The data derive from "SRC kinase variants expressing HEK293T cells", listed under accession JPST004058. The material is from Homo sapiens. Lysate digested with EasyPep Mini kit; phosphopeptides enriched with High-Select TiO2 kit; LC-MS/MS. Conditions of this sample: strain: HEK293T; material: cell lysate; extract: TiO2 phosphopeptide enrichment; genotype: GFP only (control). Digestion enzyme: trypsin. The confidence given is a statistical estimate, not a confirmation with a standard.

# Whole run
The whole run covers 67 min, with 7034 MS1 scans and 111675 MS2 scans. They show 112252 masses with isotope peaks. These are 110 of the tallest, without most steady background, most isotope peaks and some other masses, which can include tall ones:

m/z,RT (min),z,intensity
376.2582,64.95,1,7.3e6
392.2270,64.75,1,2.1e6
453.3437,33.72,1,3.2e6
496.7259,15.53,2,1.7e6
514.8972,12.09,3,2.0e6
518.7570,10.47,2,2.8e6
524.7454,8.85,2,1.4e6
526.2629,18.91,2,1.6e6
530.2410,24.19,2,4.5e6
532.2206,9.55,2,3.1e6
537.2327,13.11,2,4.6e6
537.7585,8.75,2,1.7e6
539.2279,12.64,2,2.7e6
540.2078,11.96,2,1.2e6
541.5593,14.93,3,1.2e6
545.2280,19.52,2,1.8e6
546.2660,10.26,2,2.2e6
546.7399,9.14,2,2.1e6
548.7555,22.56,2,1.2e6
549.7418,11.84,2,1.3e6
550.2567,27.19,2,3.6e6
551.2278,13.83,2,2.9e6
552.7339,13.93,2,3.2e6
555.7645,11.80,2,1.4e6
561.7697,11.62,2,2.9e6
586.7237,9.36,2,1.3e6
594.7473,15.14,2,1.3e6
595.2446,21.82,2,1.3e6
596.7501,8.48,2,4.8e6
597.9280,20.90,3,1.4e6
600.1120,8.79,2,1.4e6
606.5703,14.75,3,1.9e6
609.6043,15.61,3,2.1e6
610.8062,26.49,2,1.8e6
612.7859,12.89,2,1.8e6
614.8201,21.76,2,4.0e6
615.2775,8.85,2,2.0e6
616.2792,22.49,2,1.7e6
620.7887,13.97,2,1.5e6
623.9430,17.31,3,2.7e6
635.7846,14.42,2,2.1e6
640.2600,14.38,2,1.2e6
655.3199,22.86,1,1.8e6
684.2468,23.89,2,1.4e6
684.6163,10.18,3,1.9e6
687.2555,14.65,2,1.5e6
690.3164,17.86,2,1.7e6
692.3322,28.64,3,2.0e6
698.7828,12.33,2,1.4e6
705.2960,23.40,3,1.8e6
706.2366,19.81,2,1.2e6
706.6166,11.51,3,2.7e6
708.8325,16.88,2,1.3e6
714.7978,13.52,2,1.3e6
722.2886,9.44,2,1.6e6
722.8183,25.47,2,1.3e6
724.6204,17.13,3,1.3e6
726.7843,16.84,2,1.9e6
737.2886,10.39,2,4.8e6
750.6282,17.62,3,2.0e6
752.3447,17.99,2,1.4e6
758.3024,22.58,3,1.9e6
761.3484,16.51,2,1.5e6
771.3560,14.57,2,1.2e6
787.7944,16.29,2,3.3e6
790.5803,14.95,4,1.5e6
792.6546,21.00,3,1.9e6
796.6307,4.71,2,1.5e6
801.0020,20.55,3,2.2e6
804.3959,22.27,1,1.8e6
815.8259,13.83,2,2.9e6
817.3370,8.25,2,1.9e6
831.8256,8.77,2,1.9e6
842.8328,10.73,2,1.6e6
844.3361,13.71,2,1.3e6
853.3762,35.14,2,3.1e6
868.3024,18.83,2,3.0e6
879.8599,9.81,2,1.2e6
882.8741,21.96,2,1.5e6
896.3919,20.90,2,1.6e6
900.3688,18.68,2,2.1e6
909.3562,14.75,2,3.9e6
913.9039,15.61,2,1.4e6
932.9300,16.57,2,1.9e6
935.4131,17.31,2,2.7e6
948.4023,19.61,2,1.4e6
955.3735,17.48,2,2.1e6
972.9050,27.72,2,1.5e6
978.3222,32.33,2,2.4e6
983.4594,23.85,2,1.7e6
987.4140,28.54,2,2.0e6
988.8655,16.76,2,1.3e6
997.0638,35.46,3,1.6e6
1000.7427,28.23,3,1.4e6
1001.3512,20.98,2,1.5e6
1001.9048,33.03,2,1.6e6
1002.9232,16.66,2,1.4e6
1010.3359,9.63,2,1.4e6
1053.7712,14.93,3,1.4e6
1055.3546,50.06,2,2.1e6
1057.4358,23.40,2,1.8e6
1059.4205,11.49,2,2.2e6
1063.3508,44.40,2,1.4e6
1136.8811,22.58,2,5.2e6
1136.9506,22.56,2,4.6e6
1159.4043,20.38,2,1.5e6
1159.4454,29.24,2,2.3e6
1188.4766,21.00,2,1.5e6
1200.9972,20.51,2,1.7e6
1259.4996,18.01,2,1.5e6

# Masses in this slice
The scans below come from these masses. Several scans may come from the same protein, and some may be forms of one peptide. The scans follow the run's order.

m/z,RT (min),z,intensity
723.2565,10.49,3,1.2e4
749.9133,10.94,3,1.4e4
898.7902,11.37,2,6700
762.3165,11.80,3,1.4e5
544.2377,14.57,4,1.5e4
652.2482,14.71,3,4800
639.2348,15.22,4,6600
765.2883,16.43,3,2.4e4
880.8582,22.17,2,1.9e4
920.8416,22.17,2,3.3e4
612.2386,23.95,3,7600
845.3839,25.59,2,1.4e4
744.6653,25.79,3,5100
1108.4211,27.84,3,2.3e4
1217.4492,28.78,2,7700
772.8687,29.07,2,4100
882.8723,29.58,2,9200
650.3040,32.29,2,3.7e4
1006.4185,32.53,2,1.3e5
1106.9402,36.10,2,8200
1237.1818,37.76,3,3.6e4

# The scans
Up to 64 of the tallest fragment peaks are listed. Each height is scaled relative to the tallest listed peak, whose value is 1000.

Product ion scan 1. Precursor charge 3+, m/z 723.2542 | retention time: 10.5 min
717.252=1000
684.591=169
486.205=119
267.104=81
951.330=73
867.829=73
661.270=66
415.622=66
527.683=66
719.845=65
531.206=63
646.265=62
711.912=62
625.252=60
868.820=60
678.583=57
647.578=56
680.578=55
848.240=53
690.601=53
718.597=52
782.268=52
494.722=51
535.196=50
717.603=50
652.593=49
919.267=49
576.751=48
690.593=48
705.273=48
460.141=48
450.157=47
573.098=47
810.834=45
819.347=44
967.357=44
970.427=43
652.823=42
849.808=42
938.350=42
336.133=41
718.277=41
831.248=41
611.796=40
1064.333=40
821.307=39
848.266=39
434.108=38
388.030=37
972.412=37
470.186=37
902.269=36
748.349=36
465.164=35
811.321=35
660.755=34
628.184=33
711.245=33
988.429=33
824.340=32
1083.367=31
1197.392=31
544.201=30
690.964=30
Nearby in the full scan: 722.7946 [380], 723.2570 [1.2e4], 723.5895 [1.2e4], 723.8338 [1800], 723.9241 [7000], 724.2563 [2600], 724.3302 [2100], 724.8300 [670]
Top hit: EHS[+79.9663]PDSDAYNS[+79.9663]GDDKNEK (75%); or EHS[+79.9663]PDSDAY[+79.9663]NSGDDKNEK (15%)
These differ only in where the modification sits.
From: Zinc finger CCCH domain-containing protein 13 (ZC3H13, Q5T200)
Fragment matches (first sequence):
y6 748.349
y10++ 625.252
y11++ 660.755
y12++ 718.277
y15++ 867.829
y16++ 951.330
b2 267.104
b3 434.108
b7 848.240
b8 919.267
b8++ 460.141
y9-H3PO4 988.429
y9-H3PO4++ 494.722
y9-NH3++ 535.196
b3-H3PO4 336.133
b5-H2O 628.184
b7-H2O++ 415.622
b8-H3PO4 821.307
b9-H2O 1064.333
prec-H3PO4+++ 690.593
prec-H2O+++ 717.252

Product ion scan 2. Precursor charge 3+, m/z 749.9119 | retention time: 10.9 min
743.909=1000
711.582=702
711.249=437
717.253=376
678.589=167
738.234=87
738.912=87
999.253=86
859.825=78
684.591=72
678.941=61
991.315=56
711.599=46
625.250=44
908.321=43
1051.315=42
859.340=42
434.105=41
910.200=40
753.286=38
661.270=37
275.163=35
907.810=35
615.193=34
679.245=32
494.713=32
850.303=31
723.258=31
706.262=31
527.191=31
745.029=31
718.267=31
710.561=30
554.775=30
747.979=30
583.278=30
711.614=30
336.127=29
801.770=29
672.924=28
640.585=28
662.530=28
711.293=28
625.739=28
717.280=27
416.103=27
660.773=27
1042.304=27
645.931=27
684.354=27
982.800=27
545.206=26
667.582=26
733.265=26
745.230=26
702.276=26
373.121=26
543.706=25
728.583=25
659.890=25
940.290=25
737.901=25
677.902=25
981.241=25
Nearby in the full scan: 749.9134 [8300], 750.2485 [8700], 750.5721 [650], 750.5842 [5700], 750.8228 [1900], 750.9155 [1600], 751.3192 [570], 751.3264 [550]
Top hit: EHS[+79.9663]PDS[+79.9663]DAYNS[+79.9663]GDDKNEK (50%); or none of these (50%)
From: Zinc finger CCCH domain-containing protein 13 (ZC3H13, Q5T200), if the peptide is right
Fragment matches:
y9++ 543.706
y10++ 625.250
y12++ 718.267
y13++ 801.770
y15++ 907.810
y16++ 991.315
b3 434.105
b8 999.253
b17++ 1051.315
y9-H3PO4++ 494.713
y16-NH3++ 982.800
b3-H3PO4 336.127
b3-H2O 416.103
b7-H2O 910.200
b8-H2O 981.241
b17-H2O++ 1042.304
prec-H3PO4+++ 717.253
prec-H2O+++ 743.909

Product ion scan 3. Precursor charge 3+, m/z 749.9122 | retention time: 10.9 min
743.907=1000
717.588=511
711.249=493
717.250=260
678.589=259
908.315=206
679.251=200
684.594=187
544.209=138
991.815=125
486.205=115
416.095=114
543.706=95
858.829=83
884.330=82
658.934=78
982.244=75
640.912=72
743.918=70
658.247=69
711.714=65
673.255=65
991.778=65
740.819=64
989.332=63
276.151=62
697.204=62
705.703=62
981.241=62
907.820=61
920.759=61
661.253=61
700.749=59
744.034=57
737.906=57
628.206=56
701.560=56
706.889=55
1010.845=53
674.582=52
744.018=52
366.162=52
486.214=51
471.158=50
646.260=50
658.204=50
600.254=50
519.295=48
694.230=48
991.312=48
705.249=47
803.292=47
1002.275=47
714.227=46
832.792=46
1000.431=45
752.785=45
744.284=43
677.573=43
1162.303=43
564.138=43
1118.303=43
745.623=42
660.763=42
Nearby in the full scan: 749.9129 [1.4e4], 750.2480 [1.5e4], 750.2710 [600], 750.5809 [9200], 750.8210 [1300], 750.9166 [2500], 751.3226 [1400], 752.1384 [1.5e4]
Top hit: EHS[+79.9663]PDS[+79.9663]DAYNS[+79.9663]GDDKNEK (40%); or EHS[+79.9663]PDS[+79.9663]DAY[+79.9663]NSGDDKNEK (5%); or none of these (55%)
These differ only in where the modification sits.
From: Zinc finger CCCH domain-containing protein 13 (ZC3H13, Q5T200), if the peptide is right
Fragment matches (first sequence):
y2 276.151
y9++ 543.706
y11++ 660.763
y15++ 907.820
y16++ 991.312
b9 1162.303
y6-NH3++ 366.162
y13-H3PO4++ 752.785
y15-H3PO4++ 858.829
y17-H3PO4++ 1010.845
b3-H2O 416.095
b8-H2O 981.241
b15-H2O++ 920.759
prec-H3PO4+++ 717.250
prec-H2O+++ 743.907
prec-H3PO4+++ isotope 717.588
b8-H2O isotope 982.244

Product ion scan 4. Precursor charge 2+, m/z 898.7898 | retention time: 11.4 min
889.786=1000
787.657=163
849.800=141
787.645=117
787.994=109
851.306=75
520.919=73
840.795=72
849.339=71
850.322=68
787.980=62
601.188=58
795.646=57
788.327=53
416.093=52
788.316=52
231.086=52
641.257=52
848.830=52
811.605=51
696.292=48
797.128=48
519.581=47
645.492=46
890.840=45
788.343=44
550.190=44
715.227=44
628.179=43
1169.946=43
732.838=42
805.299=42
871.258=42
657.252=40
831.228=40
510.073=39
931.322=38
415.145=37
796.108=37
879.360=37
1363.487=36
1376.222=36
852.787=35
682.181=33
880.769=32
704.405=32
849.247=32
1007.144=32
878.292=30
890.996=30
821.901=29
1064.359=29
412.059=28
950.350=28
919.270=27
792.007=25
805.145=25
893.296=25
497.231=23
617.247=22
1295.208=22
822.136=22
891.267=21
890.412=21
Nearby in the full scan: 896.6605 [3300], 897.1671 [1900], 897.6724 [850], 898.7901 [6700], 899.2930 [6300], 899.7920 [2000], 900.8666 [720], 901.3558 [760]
Top hit: EHS[+79.9663]PDSDAYNS[+79.9663]GDDK (85%); or none of these (15%)
From: Zinc finger CCCH domain-containing protein 13 (ZC3H13, Q5T200)
Fragment matches:
y5 601.188
y6 715.227
y7 878.292
y9 1064.359
y12 1363.487
b8 919.270
y6-H3PO4 617.247
y8-H2O 931.322
b3-H2O 416.093
b5-H2O 628.179
prec-H3PO4++ 849.800
prec-H2O++ 889.786
PDSD internal 415.145

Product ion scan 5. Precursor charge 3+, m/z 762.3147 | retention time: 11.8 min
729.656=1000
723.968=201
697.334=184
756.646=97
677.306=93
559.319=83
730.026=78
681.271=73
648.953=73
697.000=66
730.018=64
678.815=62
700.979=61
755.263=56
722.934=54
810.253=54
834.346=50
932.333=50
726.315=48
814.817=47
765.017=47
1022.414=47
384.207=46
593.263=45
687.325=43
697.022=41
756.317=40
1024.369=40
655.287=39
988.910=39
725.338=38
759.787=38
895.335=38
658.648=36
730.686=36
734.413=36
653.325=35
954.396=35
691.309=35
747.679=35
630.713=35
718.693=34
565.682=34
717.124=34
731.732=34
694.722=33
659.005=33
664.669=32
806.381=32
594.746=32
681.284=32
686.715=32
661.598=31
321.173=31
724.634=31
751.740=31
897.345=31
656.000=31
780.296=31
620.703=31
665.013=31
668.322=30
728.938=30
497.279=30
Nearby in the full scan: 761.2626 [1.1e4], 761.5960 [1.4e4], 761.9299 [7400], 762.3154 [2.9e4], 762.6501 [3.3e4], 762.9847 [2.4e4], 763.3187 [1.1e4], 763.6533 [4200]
Top hit: DKPRS[+79.9663]TS[+79.9663]PAGQHHS[+79.9663]PISSR (55%); or DKPRST[+79.9663]S[+79.9663]PAGQHHS[+79.9663]PISSR (10%); or none of these (35%)
These differ only in where the modification sits.
From: Zinc finger CCCH domain-containing protein 13 (ZC3H13, Q5T200), if the peptide is right
Fragment matches (first sequence):
y5 559.319
y6 726.315
y10++ 593.263
y12++ 677.306
y17+++ 681.271
y18+++ 723.968
b4 497.279
b7 932.333
b7-H3PO4 834.346
b14-H3PO4++ 814.817
prec-H3PO4+++ 729.656
prec-H2O+++ 756.317
prec-NH3+++ 756.646

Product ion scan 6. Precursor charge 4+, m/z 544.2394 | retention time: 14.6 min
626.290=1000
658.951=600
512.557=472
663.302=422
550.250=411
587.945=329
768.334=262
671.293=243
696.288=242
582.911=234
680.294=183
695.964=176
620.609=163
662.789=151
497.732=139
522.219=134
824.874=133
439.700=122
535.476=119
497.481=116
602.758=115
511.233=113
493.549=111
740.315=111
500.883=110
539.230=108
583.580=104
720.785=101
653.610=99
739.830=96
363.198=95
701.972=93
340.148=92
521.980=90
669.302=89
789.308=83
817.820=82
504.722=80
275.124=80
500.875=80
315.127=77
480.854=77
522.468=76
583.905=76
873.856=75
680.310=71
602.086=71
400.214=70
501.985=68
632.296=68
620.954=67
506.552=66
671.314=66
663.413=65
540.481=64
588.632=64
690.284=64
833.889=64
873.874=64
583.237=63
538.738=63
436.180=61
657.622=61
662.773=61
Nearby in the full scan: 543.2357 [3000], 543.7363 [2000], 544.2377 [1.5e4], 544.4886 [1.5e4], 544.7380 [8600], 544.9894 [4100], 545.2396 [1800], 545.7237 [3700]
Top hit: AQDIIGHHQS[+79.9663]EDRETSDR (80%); or AQDIIGHHQSEDRETS[+79.9663]DR (15%)
These differ only in where the modification sits.
From: Zinc finger CCCH domain-containing protein 13 (ZC3H13, Q5T200)
Fragment matches (first sequence):
y7++ 439.700
y14++ 873.856
y14+++ 582.911
y15+++ 620.609
y16+++ 658.951
b3 315.127
y9-H3PO4++ 538.738
y10-H3PO4++ 602.758
y11-H3PO4++ 671.293
y12-H3PO4++ 739.830
y13-H3PO4++ 768.334
y14-H3PO4++ 824.874

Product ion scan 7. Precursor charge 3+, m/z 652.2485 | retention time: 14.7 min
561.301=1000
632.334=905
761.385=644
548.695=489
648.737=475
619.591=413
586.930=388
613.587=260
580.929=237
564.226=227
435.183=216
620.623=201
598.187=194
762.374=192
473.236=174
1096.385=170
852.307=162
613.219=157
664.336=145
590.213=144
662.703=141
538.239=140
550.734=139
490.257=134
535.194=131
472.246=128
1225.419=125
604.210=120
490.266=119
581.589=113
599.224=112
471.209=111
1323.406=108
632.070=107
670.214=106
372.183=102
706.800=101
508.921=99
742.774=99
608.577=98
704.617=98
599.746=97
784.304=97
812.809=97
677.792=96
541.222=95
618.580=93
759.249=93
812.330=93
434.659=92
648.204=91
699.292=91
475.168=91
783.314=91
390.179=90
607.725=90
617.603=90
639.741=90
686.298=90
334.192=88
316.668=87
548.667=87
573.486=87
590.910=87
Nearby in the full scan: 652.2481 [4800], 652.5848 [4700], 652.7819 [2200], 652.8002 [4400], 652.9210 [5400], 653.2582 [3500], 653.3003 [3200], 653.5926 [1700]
Top hit: S[+79.9663]KGDSDIS[+79.9663]DEEAAQQSK (65%); or SKGDS[+79.9663]DIS[+79.9663]DEEAAQQSK (20%); or S[+79.9663]KGDS[+79.9663]DISDEEAAQQSK (5%)
These differ only in where the modification sits.
From: Zinc finger CCCH domain-containing protein 13 (ZC3H13, Q5T200)
Fragment matches (first sequence):
y4 490.266
y5 561.301
y6 632.334
y6++ 316.668
y7 761.385
b6 670.214
b11 1323.406
y4-H2O 472.246
y4-NH3 473.236
y7-H2O++ 372.183
b8-H3PO4 852.307
b10-H3PO4 1096.385
b10-H3PO4++ 548.695
b11-H3PO4 1225.419
b11-H3PO4++ 613.219
b12-H3PO4++ 648.737
prec-H3PO4+++ 619.591

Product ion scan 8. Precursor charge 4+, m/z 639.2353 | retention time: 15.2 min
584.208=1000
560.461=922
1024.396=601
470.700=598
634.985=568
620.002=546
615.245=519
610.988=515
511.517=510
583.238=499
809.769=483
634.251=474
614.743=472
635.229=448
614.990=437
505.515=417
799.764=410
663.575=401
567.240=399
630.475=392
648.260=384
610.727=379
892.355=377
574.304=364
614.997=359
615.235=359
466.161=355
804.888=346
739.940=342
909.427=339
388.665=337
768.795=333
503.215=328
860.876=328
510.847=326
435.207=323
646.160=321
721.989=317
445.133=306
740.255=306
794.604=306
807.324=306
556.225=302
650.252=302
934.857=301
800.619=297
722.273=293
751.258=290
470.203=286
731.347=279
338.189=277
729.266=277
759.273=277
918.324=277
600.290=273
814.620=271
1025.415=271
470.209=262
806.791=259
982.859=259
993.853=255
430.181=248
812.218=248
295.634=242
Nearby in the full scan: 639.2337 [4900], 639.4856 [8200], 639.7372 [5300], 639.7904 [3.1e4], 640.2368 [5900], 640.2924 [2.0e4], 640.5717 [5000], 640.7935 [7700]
Top hit: NSDRSEDGYHS[+79.9663]DGDYGEHDYR (70%); or NSDRSEDGY[+79.9663]HSDGDYGEHDYR (5%); or NSDRS[+79.9663]EDGYHSDGDYGEHDYR (5%); or NS[+79.9663]DRSEDGYHSDGDYGEHDYR (5%)
These differ only in where the modification sits.
From: RNA-binding protein 5 (RBM5, P52756)
Fragment matches (first sequence):
y4++ 295.634
y6++ 388.665
y7++ 470.203
y9++ 556.225
y12+++ 510.847
y14+++ 584.208
y20++++ 610.727
b9 1024.396
b14-H3PO4++ 759.273
b14-NH3++ 799.764
prec-H3PO4++++ 614.743
prec-NH3++++ 634.985
prec-H3PO4++++ isotope 614.990
prec-H3PO4++++ isotope 614.997
prec-H3PO4++++ 2nd isotope 615.245

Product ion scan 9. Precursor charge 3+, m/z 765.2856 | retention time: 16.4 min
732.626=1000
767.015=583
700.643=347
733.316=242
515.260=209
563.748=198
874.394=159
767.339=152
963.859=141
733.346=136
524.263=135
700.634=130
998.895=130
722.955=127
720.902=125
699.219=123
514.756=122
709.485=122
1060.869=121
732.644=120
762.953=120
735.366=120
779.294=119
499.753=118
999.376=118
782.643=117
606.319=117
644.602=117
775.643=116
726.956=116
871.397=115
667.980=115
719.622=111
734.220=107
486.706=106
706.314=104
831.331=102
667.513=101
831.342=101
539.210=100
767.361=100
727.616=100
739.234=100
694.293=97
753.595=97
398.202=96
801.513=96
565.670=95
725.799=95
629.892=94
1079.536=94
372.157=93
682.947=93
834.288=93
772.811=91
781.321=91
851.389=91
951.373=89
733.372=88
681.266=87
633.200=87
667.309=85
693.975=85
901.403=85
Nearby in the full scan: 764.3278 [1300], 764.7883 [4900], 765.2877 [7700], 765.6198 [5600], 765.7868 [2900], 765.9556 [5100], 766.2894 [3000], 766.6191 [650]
Top hit: HC[+57.0215]APS[+79.9663]PDRS[+79.9663]PELSSS[+79.9663]RDR (10%); or HC[+57.0215]APS[+79.9663]PDRS[+79.9663]PELSS[+79.9663]SRDR (10%); or HC[+57.0215]APS[+79.9663]PDRS[+79.9663]PELS[+79.9663]SSRDR (10%); or none of these (70%)
These differ only in where the modification sits.
From: RNA-binding protein 15 (RBM15, Q96T37), if the peptide is right
Fragment matches (first sequence):
y9++ 563.748
y13++ 831.342
y16++ 998.895
b10++ 633.200
y4-H3PO4 515.260
y9-H3PO4++ 514.756
prec-H3PO4+++ 732.626

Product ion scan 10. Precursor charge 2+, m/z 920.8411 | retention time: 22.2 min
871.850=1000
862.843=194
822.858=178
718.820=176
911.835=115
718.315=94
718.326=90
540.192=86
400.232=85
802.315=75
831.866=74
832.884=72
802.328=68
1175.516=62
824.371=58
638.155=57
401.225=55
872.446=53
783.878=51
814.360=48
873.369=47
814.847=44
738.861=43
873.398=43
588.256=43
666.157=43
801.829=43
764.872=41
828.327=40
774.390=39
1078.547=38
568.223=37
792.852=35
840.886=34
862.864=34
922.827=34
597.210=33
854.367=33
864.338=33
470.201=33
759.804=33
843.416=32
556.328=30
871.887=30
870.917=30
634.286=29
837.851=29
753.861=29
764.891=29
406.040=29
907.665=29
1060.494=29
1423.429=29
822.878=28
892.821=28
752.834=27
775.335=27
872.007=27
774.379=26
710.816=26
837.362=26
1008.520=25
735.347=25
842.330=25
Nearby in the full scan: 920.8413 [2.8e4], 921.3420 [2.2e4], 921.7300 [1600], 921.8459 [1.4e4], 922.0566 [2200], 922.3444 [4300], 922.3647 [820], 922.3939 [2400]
Top hit: S[+79.9663]AS[+79.9663]PYPSHSLSS[+79.9663]PQR (20%); or S[+79.9663]AS[+79.9663]PYPSHS[+79.9663]LSSPQR (5%); or none of these (75%)
These differ only in where the modification sits.
From: Zinc finger CCCH domain-containing protein 13 (ZC3H13, Q5T200), if the peptide is right
Fragment matches (first sequence):
y3 400.232
y7 854.367
y10 1175.516
y10++ 588.256
y12++ 718.326
y13++ 801.829
b3 406.040
b5 666.157
y7-NH3 837.362
y13-H3PO4++ 752.834
y14-H2O++ 828.327
b12-H2O 1423.429
prec-H3PO4++ 871.850
prec-H2O++ 911.835
y13++ isotope 802.328

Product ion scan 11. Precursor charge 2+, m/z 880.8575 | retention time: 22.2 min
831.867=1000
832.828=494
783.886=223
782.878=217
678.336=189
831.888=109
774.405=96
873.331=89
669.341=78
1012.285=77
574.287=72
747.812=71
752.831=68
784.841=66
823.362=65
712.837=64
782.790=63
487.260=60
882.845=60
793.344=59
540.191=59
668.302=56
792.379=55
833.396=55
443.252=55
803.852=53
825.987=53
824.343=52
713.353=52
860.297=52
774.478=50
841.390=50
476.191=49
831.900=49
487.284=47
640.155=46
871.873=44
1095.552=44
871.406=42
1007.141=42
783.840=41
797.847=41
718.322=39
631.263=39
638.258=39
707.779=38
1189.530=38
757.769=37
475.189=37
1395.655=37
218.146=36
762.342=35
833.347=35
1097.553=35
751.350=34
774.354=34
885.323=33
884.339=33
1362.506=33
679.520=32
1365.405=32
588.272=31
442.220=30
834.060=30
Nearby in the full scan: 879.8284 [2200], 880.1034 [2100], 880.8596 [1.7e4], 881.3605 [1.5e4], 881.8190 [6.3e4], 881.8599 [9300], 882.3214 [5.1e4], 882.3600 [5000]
Top hit: S[+79.9663]AS[+79.9663]PYPSHSLSSPQR (85%); or none of these (15%)
From: Zinc finger CCCH domain-containing protein 13 (ZC3H13, Q5T200)
Fragment matches:
y4 487.260
y5 574.287
y7 774.405
y10 1095.552
y12++ 678.336
y13-H3PO4++ 712.837
y13-H2O++ 752.831
prec-H3PO4++ 831.867

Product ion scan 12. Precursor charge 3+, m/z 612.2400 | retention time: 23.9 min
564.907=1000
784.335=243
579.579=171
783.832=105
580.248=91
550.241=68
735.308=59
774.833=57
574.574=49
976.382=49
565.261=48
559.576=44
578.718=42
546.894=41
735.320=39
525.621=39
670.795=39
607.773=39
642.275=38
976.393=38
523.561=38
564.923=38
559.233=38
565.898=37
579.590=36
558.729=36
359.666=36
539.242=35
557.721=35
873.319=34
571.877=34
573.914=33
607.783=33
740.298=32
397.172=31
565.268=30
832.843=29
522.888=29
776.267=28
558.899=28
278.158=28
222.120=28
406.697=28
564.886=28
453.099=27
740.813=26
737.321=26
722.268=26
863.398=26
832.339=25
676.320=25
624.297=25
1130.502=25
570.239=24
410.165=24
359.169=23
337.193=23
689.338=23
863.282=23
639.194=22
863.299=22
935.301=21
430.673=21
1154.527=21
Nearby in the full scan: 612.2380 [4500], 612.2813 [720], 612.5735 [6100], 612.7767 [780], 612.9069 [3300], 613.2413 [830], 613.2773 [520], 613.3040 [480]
Top hit: TS[+79.9663]PEGGIHLSC[+57.0215]HYC[+57.0215]H (90%); or T[+79.9663]SPEGGIHLSC[+57.0215]HYC[+57.0215]H (10%)
These differ only in where the modification sits.
From: Zinc finger MYM-type protein 3 (ZMYM3, Q14202)
Fragment matches (first sequence):
y5 776.267
y6 863.299
y7 976.382
y10++ 642.275
y11++ 670.795
y12++ 735.308
y13++ 783.832
b7 722.268
y13-H2O++ 774.833
b4-H3PO4 397.172
b7-H3PO4 624.297
prec-H3PO4+++ 579.579

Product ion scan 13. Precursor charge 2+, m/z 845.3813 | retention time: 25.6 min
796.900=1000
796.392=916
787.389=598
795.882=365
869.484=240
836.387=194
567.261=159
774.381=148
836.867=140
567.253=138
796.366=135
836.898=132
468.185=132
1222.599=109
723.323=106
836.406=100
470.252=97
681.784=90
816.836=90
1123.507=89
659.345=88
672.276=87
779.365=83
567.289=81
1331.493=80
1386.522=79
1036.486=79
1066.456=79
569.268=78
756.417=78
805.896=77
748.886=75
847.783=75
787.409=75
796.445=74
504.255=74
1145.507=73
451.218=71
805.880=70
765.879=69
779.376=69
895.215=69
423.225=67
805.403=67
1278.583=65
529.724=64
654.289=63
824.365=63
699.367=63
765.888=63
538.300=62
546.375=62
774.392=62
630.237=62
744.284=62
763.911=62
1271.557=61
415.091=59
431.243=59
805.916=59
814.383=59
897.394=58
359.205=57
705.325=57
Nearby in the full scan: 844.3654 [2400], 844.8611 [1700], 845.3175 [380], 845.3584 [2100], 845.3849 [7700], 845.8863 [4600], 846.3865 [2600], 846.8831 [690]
Top hit: KT[+79.9663]SAVSS[+79.9663]PLLDQQR (50%); or KTS[+79.9663]AVSS[+79.9663]PLLDQQR (35%); or none of these (15%)
These differ only in where the modification sits.
From: Zinc finger CCCH domain-containing protein 13 (ZC3H13, Q5T200)
Fragment matches (first sequence):
y3 431.243
y5 659.345
y7 869.484
y8 1036.486
y9 1123.507
y10 1222.599
b4 468.185
b5 567.253
b6 654.289
prec-H3PO4++ 796.392
prec-H2O++ 836.387
prec-NH3++ 836.867
prec-H3PO4++ isotope 796.900

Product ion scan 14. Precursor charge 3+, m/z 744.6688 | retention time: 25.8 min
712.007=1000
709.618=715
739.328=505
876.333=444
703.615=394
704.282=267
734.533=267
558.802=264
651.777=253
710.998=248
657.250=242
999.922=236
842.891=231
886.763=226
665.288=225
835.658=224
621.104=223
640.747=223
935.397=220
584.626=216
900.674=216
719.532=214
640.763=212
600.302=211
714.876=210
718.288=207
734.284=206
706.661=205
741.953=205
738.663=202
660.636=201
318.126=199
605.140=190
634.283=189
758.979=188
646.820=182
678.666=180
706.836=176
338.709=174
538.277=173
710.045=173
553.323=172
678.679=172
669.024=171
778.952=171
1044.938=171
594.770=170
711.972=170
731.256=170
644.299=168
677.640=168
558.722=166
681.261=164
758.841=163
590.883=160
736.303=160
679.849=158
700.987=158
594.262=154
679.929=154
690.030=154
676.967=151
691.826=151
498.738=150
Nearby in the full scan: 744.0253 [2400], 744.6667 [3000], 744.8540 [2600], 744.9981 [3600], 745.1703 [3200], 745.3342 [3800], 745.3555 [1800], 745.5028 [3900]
Top hit: MAEELKPMDTDKES[+79.9663]IAESK (40%); or MAEELKPMDT[+79.9663]DKESIAESK (10%); or MAEELKPMDTDKESIAES[+79.9663]K (5%); or none of these (45%)
These differ only in where the modification sits.
From: Protein O-GlcNAcase (OGA, O60502), if the peptide is right
Fragment matches (first sequence):
y10++ 594.262
y11++ 651.777
y18+++ 700.987
b16++ 935.397
b17++ 999.922
prec-H3PO4+++ 712.007
prec-H2O+++ 738.663

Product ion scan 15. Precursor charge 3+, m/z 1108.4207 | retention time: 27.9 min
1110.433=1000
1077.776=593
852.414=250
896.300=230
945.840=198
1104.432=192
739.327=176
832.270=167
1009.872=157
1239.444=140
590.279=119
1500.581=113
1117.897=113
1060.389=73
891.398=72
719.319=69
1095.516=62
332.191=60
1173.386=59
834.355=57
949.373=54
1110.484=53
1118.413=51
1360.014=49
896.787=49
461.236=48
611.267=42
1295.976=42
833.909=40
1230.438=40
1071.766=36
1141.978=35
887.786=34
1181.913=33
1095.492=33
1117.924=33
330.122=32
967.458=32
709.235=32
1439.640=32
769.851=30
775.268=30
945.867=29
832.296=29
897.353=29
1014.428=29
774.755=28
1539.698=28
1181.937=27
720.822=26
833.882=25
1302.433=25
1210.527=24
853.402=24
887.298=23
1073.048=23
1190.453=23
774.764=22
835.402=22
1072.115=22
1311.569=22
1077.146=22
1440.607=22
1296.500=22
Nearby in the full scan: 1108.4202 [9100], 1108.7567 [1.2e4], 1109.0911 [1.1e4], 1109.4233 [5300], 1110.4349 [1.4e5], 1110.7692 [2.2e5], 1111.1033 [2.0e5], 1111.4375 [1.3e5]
Top hit: STGVS[+79.9663]FWTQDSDENEQEQQSDTEEGS[+79.9663]NK selected as M+1 (10%); or STGVS[+79.9663]FWTQDSDENEQEQQS[+79.9663]DTEEGSNK selected as M+1 (5%); or S[+79.9663]TGVSFWTQDSDENEQEQQSDTEEGS[+79.9663]NK selected as M+1 (5%); or STGVSFWTQDSDENEQEQQS[+79.9663]DTEEGS[+79.9663]NK selected as M+1 (5%); or none of these (75%)
These differ only in where the modification sits.
From: Protein phosphatase 1 regulatory subunit 12A (PPP1R12A, O14974), if the peptide is right
Fragment matches (first sequence):
y21++ 1239.444
y21-H3PO4++ 1190.453
y21-H2O++ 1230.438

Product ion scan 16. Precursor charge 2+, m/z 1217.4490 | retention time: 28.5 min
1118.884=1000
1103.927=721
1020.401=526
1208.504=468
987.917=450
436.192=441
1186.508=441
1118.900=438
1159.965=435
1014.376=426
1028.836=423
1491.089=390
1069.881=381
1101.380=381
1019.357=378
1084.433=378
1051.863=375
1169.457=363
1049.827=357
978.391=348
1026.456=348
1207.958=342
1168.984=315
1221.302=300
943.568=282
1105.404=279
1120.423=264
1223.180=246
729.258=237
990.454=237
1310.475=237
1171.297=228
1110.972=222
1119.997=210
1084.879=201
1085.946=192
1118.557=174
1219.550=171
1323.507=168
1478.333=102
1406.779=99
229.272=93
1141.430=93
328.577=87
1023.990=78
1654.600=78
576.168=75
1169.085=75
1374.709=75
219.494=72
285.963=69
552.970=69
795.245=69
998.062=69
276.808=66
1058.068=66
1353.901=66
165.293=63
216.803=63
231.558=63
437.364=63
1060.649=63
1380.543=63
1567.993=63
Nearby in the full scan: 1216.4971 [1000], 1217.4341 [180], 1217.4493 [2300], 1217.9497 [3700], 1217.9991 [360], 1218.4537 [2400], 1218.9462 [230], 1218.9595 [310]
Top hit: unidentified

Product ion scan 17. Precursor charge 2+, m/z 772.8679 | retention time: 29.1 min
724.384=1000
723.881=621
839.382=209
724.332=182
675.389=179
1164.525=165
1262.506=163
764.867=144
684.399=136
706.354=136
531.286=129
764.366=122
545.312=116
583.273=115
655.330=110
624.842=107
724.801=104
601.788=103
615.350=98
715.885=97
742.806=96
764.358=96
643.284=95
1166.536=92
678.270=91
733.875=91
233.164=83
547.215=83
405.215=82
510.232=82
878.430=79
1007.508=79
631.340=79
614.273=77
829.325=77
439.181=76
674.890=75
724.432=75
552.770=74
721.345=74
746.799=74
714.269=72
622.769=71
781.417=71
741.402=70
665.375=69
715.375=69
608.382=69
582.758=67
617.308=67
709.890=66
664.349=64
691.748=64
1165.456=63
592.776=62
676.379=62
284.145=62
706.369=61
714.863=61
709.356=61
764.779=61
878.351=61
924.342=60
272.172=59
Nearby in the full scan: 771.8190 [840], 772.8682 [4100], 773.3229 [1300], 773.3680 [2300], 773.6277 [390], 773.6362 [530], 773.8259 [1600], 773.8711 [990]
Top hit: FIGSPRT[+79.9663]PVS[+79.9663]PVK (45%); or FIGS[+79.9663]PRTPVS[+79.9663]PVK (45%)
These differ only in where the modification sits.
From: Ribosomal protein S6 kinase beta-1 (RPS6KB1, P23443)
Fragment matches (first sequence):
y4 510.232
y6 706.354
y10++ 614.273
b4 405.215
b7 839.382
y6-H3PO4 608.382
b7-H3PO4 741.402
b10-H3PO4++ 552.770
a2 233.164
prec-H3PO4++ 723.881
prec-NH3++ 764.358
prec-H3PO4++ isotope 724.384

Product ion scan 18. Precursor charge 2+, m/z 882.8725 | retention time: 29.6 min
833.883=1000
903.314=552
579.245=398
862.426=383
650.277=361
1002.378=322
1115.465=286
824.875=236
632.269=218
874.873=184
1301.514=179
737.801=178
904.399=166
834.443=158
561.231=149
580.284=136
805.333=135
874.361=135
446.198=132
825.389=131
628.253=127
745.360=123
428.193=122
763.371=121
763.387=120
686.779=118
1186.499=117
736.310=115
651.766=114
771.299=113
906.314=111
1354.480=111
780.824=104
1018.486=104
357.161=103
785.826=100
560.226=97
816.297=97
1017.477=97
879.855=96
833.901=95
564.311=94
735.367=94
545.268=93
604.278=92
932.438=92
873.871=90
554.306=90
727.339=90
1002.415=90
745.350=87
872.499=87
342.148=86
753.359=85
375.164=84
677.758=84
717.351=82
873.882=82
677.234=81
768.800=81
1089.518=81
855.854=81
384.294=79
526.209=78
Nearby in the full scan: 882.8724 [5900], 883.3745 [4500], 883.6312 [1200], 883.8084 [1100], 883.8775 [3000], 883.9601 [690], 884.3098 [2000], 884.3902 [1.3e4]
Top hit: FGSTADALVS[+79.9663]DDETTR (55%); or FGSTADALVSDDET[+79.9663]TR (25%); or FGSTADALVSDDETT[+79.9663]R (15%)
These differ only in where the modification sits.
From: Transport and Golgi organization protein 1 homolog (MIA3, Q5JRA6)
Fragment matches (first sequence):
y6 736.310
y7 903.314
y8 1002.378
y9 1115.465
y10 1186.499
y11 1301.514
y12++ 686.779
y14++ 780.824
b6 579.245
b7 650.277
b8 763.371
b9 862.426
y7-H3PO4 805.333
y8-H3PO4 904.399
y9-H3PO4 1017.477
b4-H2O 375.164
b5-H2O 446.198
b6-H2O 561.231
b7-H2O 632.269
b8-H2O 745.350
a8 735.367
prec-H3PO4++ 833.883
prec-H2O++ 873.871
prec-NH3++ 874.361
y9-H3PO4 isotope 1018.486

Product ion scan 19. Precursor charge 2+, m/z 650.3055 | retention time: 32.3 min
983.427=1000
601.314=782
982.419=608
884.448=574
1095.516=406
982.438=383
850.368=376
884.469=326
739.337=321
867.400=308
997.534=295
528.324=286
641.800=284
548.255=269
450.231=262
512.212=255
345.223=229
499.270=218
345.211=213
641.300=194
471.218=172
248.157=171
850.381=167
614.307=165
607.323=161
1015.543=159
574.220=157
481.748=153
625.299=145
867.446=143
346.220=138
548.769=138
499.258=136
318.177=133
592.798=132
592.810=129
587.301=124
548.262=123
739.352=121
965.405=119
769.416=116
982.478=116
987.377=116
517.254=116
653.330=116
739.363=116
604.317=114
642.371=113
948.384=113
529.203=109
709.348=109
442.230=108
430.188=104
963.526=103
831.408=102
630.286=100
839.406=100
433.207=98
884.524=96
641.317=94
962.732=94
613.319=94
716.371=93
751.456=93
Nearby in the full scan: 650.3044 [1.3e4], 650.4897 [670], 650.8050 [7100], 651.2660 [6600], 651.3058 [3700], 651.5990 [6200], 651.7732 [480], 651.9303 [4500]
Top hit: GFIDQNLS[+79.9663]PTK (98%)
From: Transcription factor Dp-2 (TFDP2, Q14188)
Fragment matches:
y2 248.157
y3 345.211
y4 512.212
y5 625.299
y6 739.337
y7 867.400
y8 982.419
y9 1095.516
y9++ 548.255
b3 318.177
b4 433.207
y7-H3PO4 769.416
y7-NH3 850.368
y8-H3PO4 884.448
y8-NH3 965.405
y9-H3PO4 997.534
y9-H3PO4++ 499.270
prec-H3PO4++ 601.314
prec-H2O++ 641.300
prec-NH3++ 641.800
IDQN internal 471.218

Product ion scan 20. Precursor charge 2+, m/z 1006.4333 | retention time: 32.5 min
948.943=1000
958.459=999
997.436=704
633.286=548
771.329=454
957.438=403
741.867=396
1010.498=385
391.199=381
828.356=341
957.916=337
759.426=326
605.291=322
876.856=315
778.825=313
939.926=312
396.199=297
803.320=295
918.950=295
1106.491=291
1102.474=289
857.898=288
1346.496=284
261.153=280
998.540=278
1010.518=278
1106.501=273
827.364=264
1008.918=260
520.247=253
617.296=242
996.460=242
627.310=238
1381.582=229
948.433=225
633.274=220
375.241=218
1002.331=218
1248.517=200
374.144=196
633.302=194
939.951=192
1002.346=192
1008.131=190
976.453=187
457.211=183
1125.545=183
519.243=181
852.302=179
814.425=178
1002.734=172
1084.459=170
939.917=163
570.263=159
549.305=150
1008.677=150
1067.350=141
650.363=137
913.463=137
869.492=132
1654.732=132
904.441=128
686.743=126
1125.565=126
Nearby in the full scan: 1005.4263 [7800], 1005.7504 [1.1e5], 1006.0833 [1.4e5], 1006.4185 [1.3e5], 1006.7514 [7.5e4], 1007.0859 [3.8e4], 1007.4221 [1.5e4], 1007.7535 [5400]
Top hit: FLEENSS[+79.9663]DPTYTSSLGGK (50%); or FLEENS[+79.9663]SDPTYTSSLGGK (40%)
These differ only in where the modification sits.
From: Ephrin type-B receptor 4 (EPHB4, P54760)
Fragment matches (first sequence):
y3 261.153
y9 913.463
y10 1010.518
y11 1125.545
b4 519.243
b5 633.286
b8 1002.346
y15-NH3++ 803.320
y16-H3PO4++ 827.364
b10-H3PO4 1102.474
b11-NH3 1346.496
a5 605.291
prec-H3PO4++ 957.438
prec-H2O++ 997.436

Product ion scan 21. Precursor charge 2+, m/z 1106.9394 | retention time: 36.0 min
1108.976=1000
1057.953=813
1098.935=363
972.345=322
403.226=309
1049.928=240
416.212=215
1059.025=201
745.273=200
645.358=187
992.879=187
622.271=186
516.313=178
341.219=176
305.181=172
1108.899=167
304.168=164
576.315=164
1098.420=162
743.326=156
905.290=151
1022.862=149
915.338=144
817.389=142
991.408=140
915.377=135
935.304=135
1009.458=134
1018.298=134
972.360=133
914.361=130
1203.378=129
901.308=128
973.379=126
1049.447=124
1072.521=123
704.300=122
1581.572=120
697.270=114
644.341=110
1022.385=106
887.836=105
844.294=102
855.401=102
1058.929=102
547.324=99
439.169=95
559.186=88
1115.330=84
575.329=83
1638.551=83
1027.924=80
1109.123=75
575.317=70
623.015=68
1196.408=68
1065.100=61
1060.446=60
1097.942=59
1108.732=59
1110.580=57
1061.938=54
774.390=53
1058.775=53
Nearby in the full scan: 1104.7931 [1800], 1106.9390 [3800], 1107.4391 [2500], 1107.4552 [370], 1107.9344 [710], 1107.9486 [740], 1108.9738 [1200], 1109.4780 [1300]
Top hit: GLVAAYS[+79.9663]GDS[+79.9663]DNEEELVER (99%)
From: RNA-binding protein 5 (RBM5, P52756)
Fragment matches:
y3 403.226
y4 516.313
y5 645.358
y6 774.390
y13 1638.551
y14++ 901.308
y16++ 972.345
b4 341.219
b6 575.317
b9 914.361
y15-H3PO4++ 887.836
b7-H3PO4 644.341
a6 547.324
prec-H3PO4++ 1057.953
prec-H2O++ 1097.942
prec-NH3++ 1098.420

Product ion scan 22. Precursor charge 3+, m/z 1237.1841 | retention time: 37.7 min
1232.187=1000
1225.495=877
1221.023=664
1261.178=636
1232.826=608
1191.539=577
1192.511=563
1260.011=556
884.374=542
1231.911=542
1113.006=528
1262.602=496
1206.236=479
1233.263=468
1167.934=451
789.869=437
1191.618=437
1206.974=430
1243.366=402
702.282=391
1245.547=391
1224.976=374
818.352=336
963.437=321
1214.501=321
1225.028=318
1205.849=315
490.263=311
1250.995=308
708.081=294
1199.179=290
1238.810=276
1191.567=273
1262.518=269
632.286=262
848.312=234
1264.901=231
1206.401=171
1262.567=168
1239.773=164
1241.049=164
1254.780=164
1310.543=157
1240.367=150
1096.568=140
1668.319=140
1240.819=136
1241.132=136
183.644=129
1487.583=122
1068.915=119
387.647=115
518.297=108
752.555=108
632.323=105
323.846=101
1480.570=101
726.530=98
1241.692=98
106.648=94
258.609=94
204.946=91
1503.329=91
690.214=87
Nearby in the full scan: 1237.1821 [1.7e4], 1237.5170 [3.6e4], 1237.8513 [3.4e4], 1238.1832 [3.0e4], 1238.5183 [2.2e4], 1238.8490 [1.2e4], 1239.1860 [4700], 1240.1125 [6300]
Top hit: ES[+79.9663]IAESKSPEMSMQEDC[+57.0215]ISDIAPMQTDEQTNK (25%); or ESIAESKS[+79.9663]PEMSMQEDC[+57.0215]ISDIAPMQTDEQTNK (20%); or ESIAES[+79.9663]KSPEMSMQEDC[+57.0215]ISDIAPMQTDEQTNK (10%); or none of these (45%)
These differ only in where the modification sits.
From: Protein O-GlcNAcase (OGA, O60502), if the peptide is right
Fragment matches (first sequence):
y4 490.263
y8 963.437
y10 1191.539
y11 1262.567
y21++ 1221.023
b13 1487.583
b20++ 1167.934
b22++ 1260.011
y7-NH3 818.352
y11-NH3 1245.547
b22-H2O++ 1250.995
PMQTDE internal 702.282

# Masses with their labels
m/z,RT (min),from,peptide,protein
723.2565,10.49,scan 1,EHS[+79.9663]PDSDAYNS[+79.9663]GDDKNEK (site uncertain),ZC3H13
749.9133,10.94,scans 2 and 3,EHS[+79.9663]PDS[+79.9663]DAYNS[+79.9663]GDDKNEK (only a guess),"ZC3H13, if the peptide is right"
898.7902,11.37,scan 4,EHS[+79.9663]PDSDAYNS[+79.9663]GDDK,ZC3H13
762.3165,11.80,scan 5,DKPRS[+79.9663]TS[+79.9663]PAGQHHS[+79.9663]PISSR (uncertain),"ZC3H13, if the peptide is right"
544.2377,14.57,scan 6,AQDIIGHHQS[+79.9663]EDRETSDR (site uncertain),ZC3H13
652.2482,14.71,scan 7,S[+79.9663]KGDSDIS[+79.9663]DEEAAQQSK (site uncertain),ZC3H13
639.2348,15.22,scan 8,NSDRSEDGYHS[+79.9663]DGDYGEHDYR (site uncertain),RBM5
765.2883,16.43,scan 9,HC[+57.0215]APS[+79.9663]PDRS[+79.9663]PELSSS[+79.9663]RDR (only a guess),"RBM15, if the peptide is right"
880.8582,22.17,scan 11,S[+79.9663]AS[+79.9663]PYPSHSLSSPQR,ZC3H13
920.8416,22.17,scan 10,S[+79.9663]AS[+79.9663]PYPSHSLSS[+79.9663]PQR (only a guess),"ZC3H13, if the peptide is right"
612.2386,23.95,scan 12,TS[+79.9663]PEGGIHLSC[+57.0215]HYC[+57.0215]H (site uncertain),ZMYM3
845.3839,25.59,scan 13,KT[+79.9663]SAVSS[+79.9663]PLLDQQR (site uncertain),ZC3H13
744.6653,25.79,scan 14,MAEELKPMDTDKES[+79.9663]IAESK (only a guess),"OGA, if the peptide is right"
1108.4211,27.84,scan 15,STGVS[+79.9663]FWTQDSDENEQEQQSDTEEGS[+79.9663]NK selected as M+1 (only a guess),"PPP1R12A, if the peptide is right"
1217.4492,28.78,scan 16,unassigned,-
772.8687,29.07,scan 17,FIGSPRT[+79.9663]PVS[+79.9663]PVK (site uncertain),RPS6KB1
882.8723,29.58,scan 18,FGSTADALVS[+79.9663]DDETTR (site uncertain),MIA3
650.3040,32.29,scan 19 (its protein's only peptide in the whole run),GFIDQNLS[+79.9663]PTK,TFDP2 (rests on one peptide)
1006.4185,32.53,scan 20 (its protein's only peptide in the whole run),FLEENSS[+79.9663]DPTYTSSLGGK (site uncertain),EPHB4 (rests on one peptide)
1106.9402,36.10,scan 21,GLVAAYS[+79.9663]GDS[+79.9663]DNEEELVER,RBM5
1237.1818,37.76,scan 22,ES[+79.9663]IAESKSPEMSMQEDC[+57.0215]ISDIAPMQTDEQTNK (only a guess),"OGA, if the peptide is right"

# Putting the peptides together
- Scans 1, 4, 6, 7, 11 and 13: 6 peptides of Zinc finger CCCH domain-containing protein 13 (ZC3H13, Q5T200). These scans cover residues 236-249, 370-384, 843-860, 934-951 and 1010-1026 of its 1668 residues. Scans 2, 3, 5 and 10 may belong here too.
- Scans 8 and 21: 2 peptides of RNA-binding protein 5 (RBM5, P52756). These scans cover residues 68-88 and 615-633 of its 815 residues.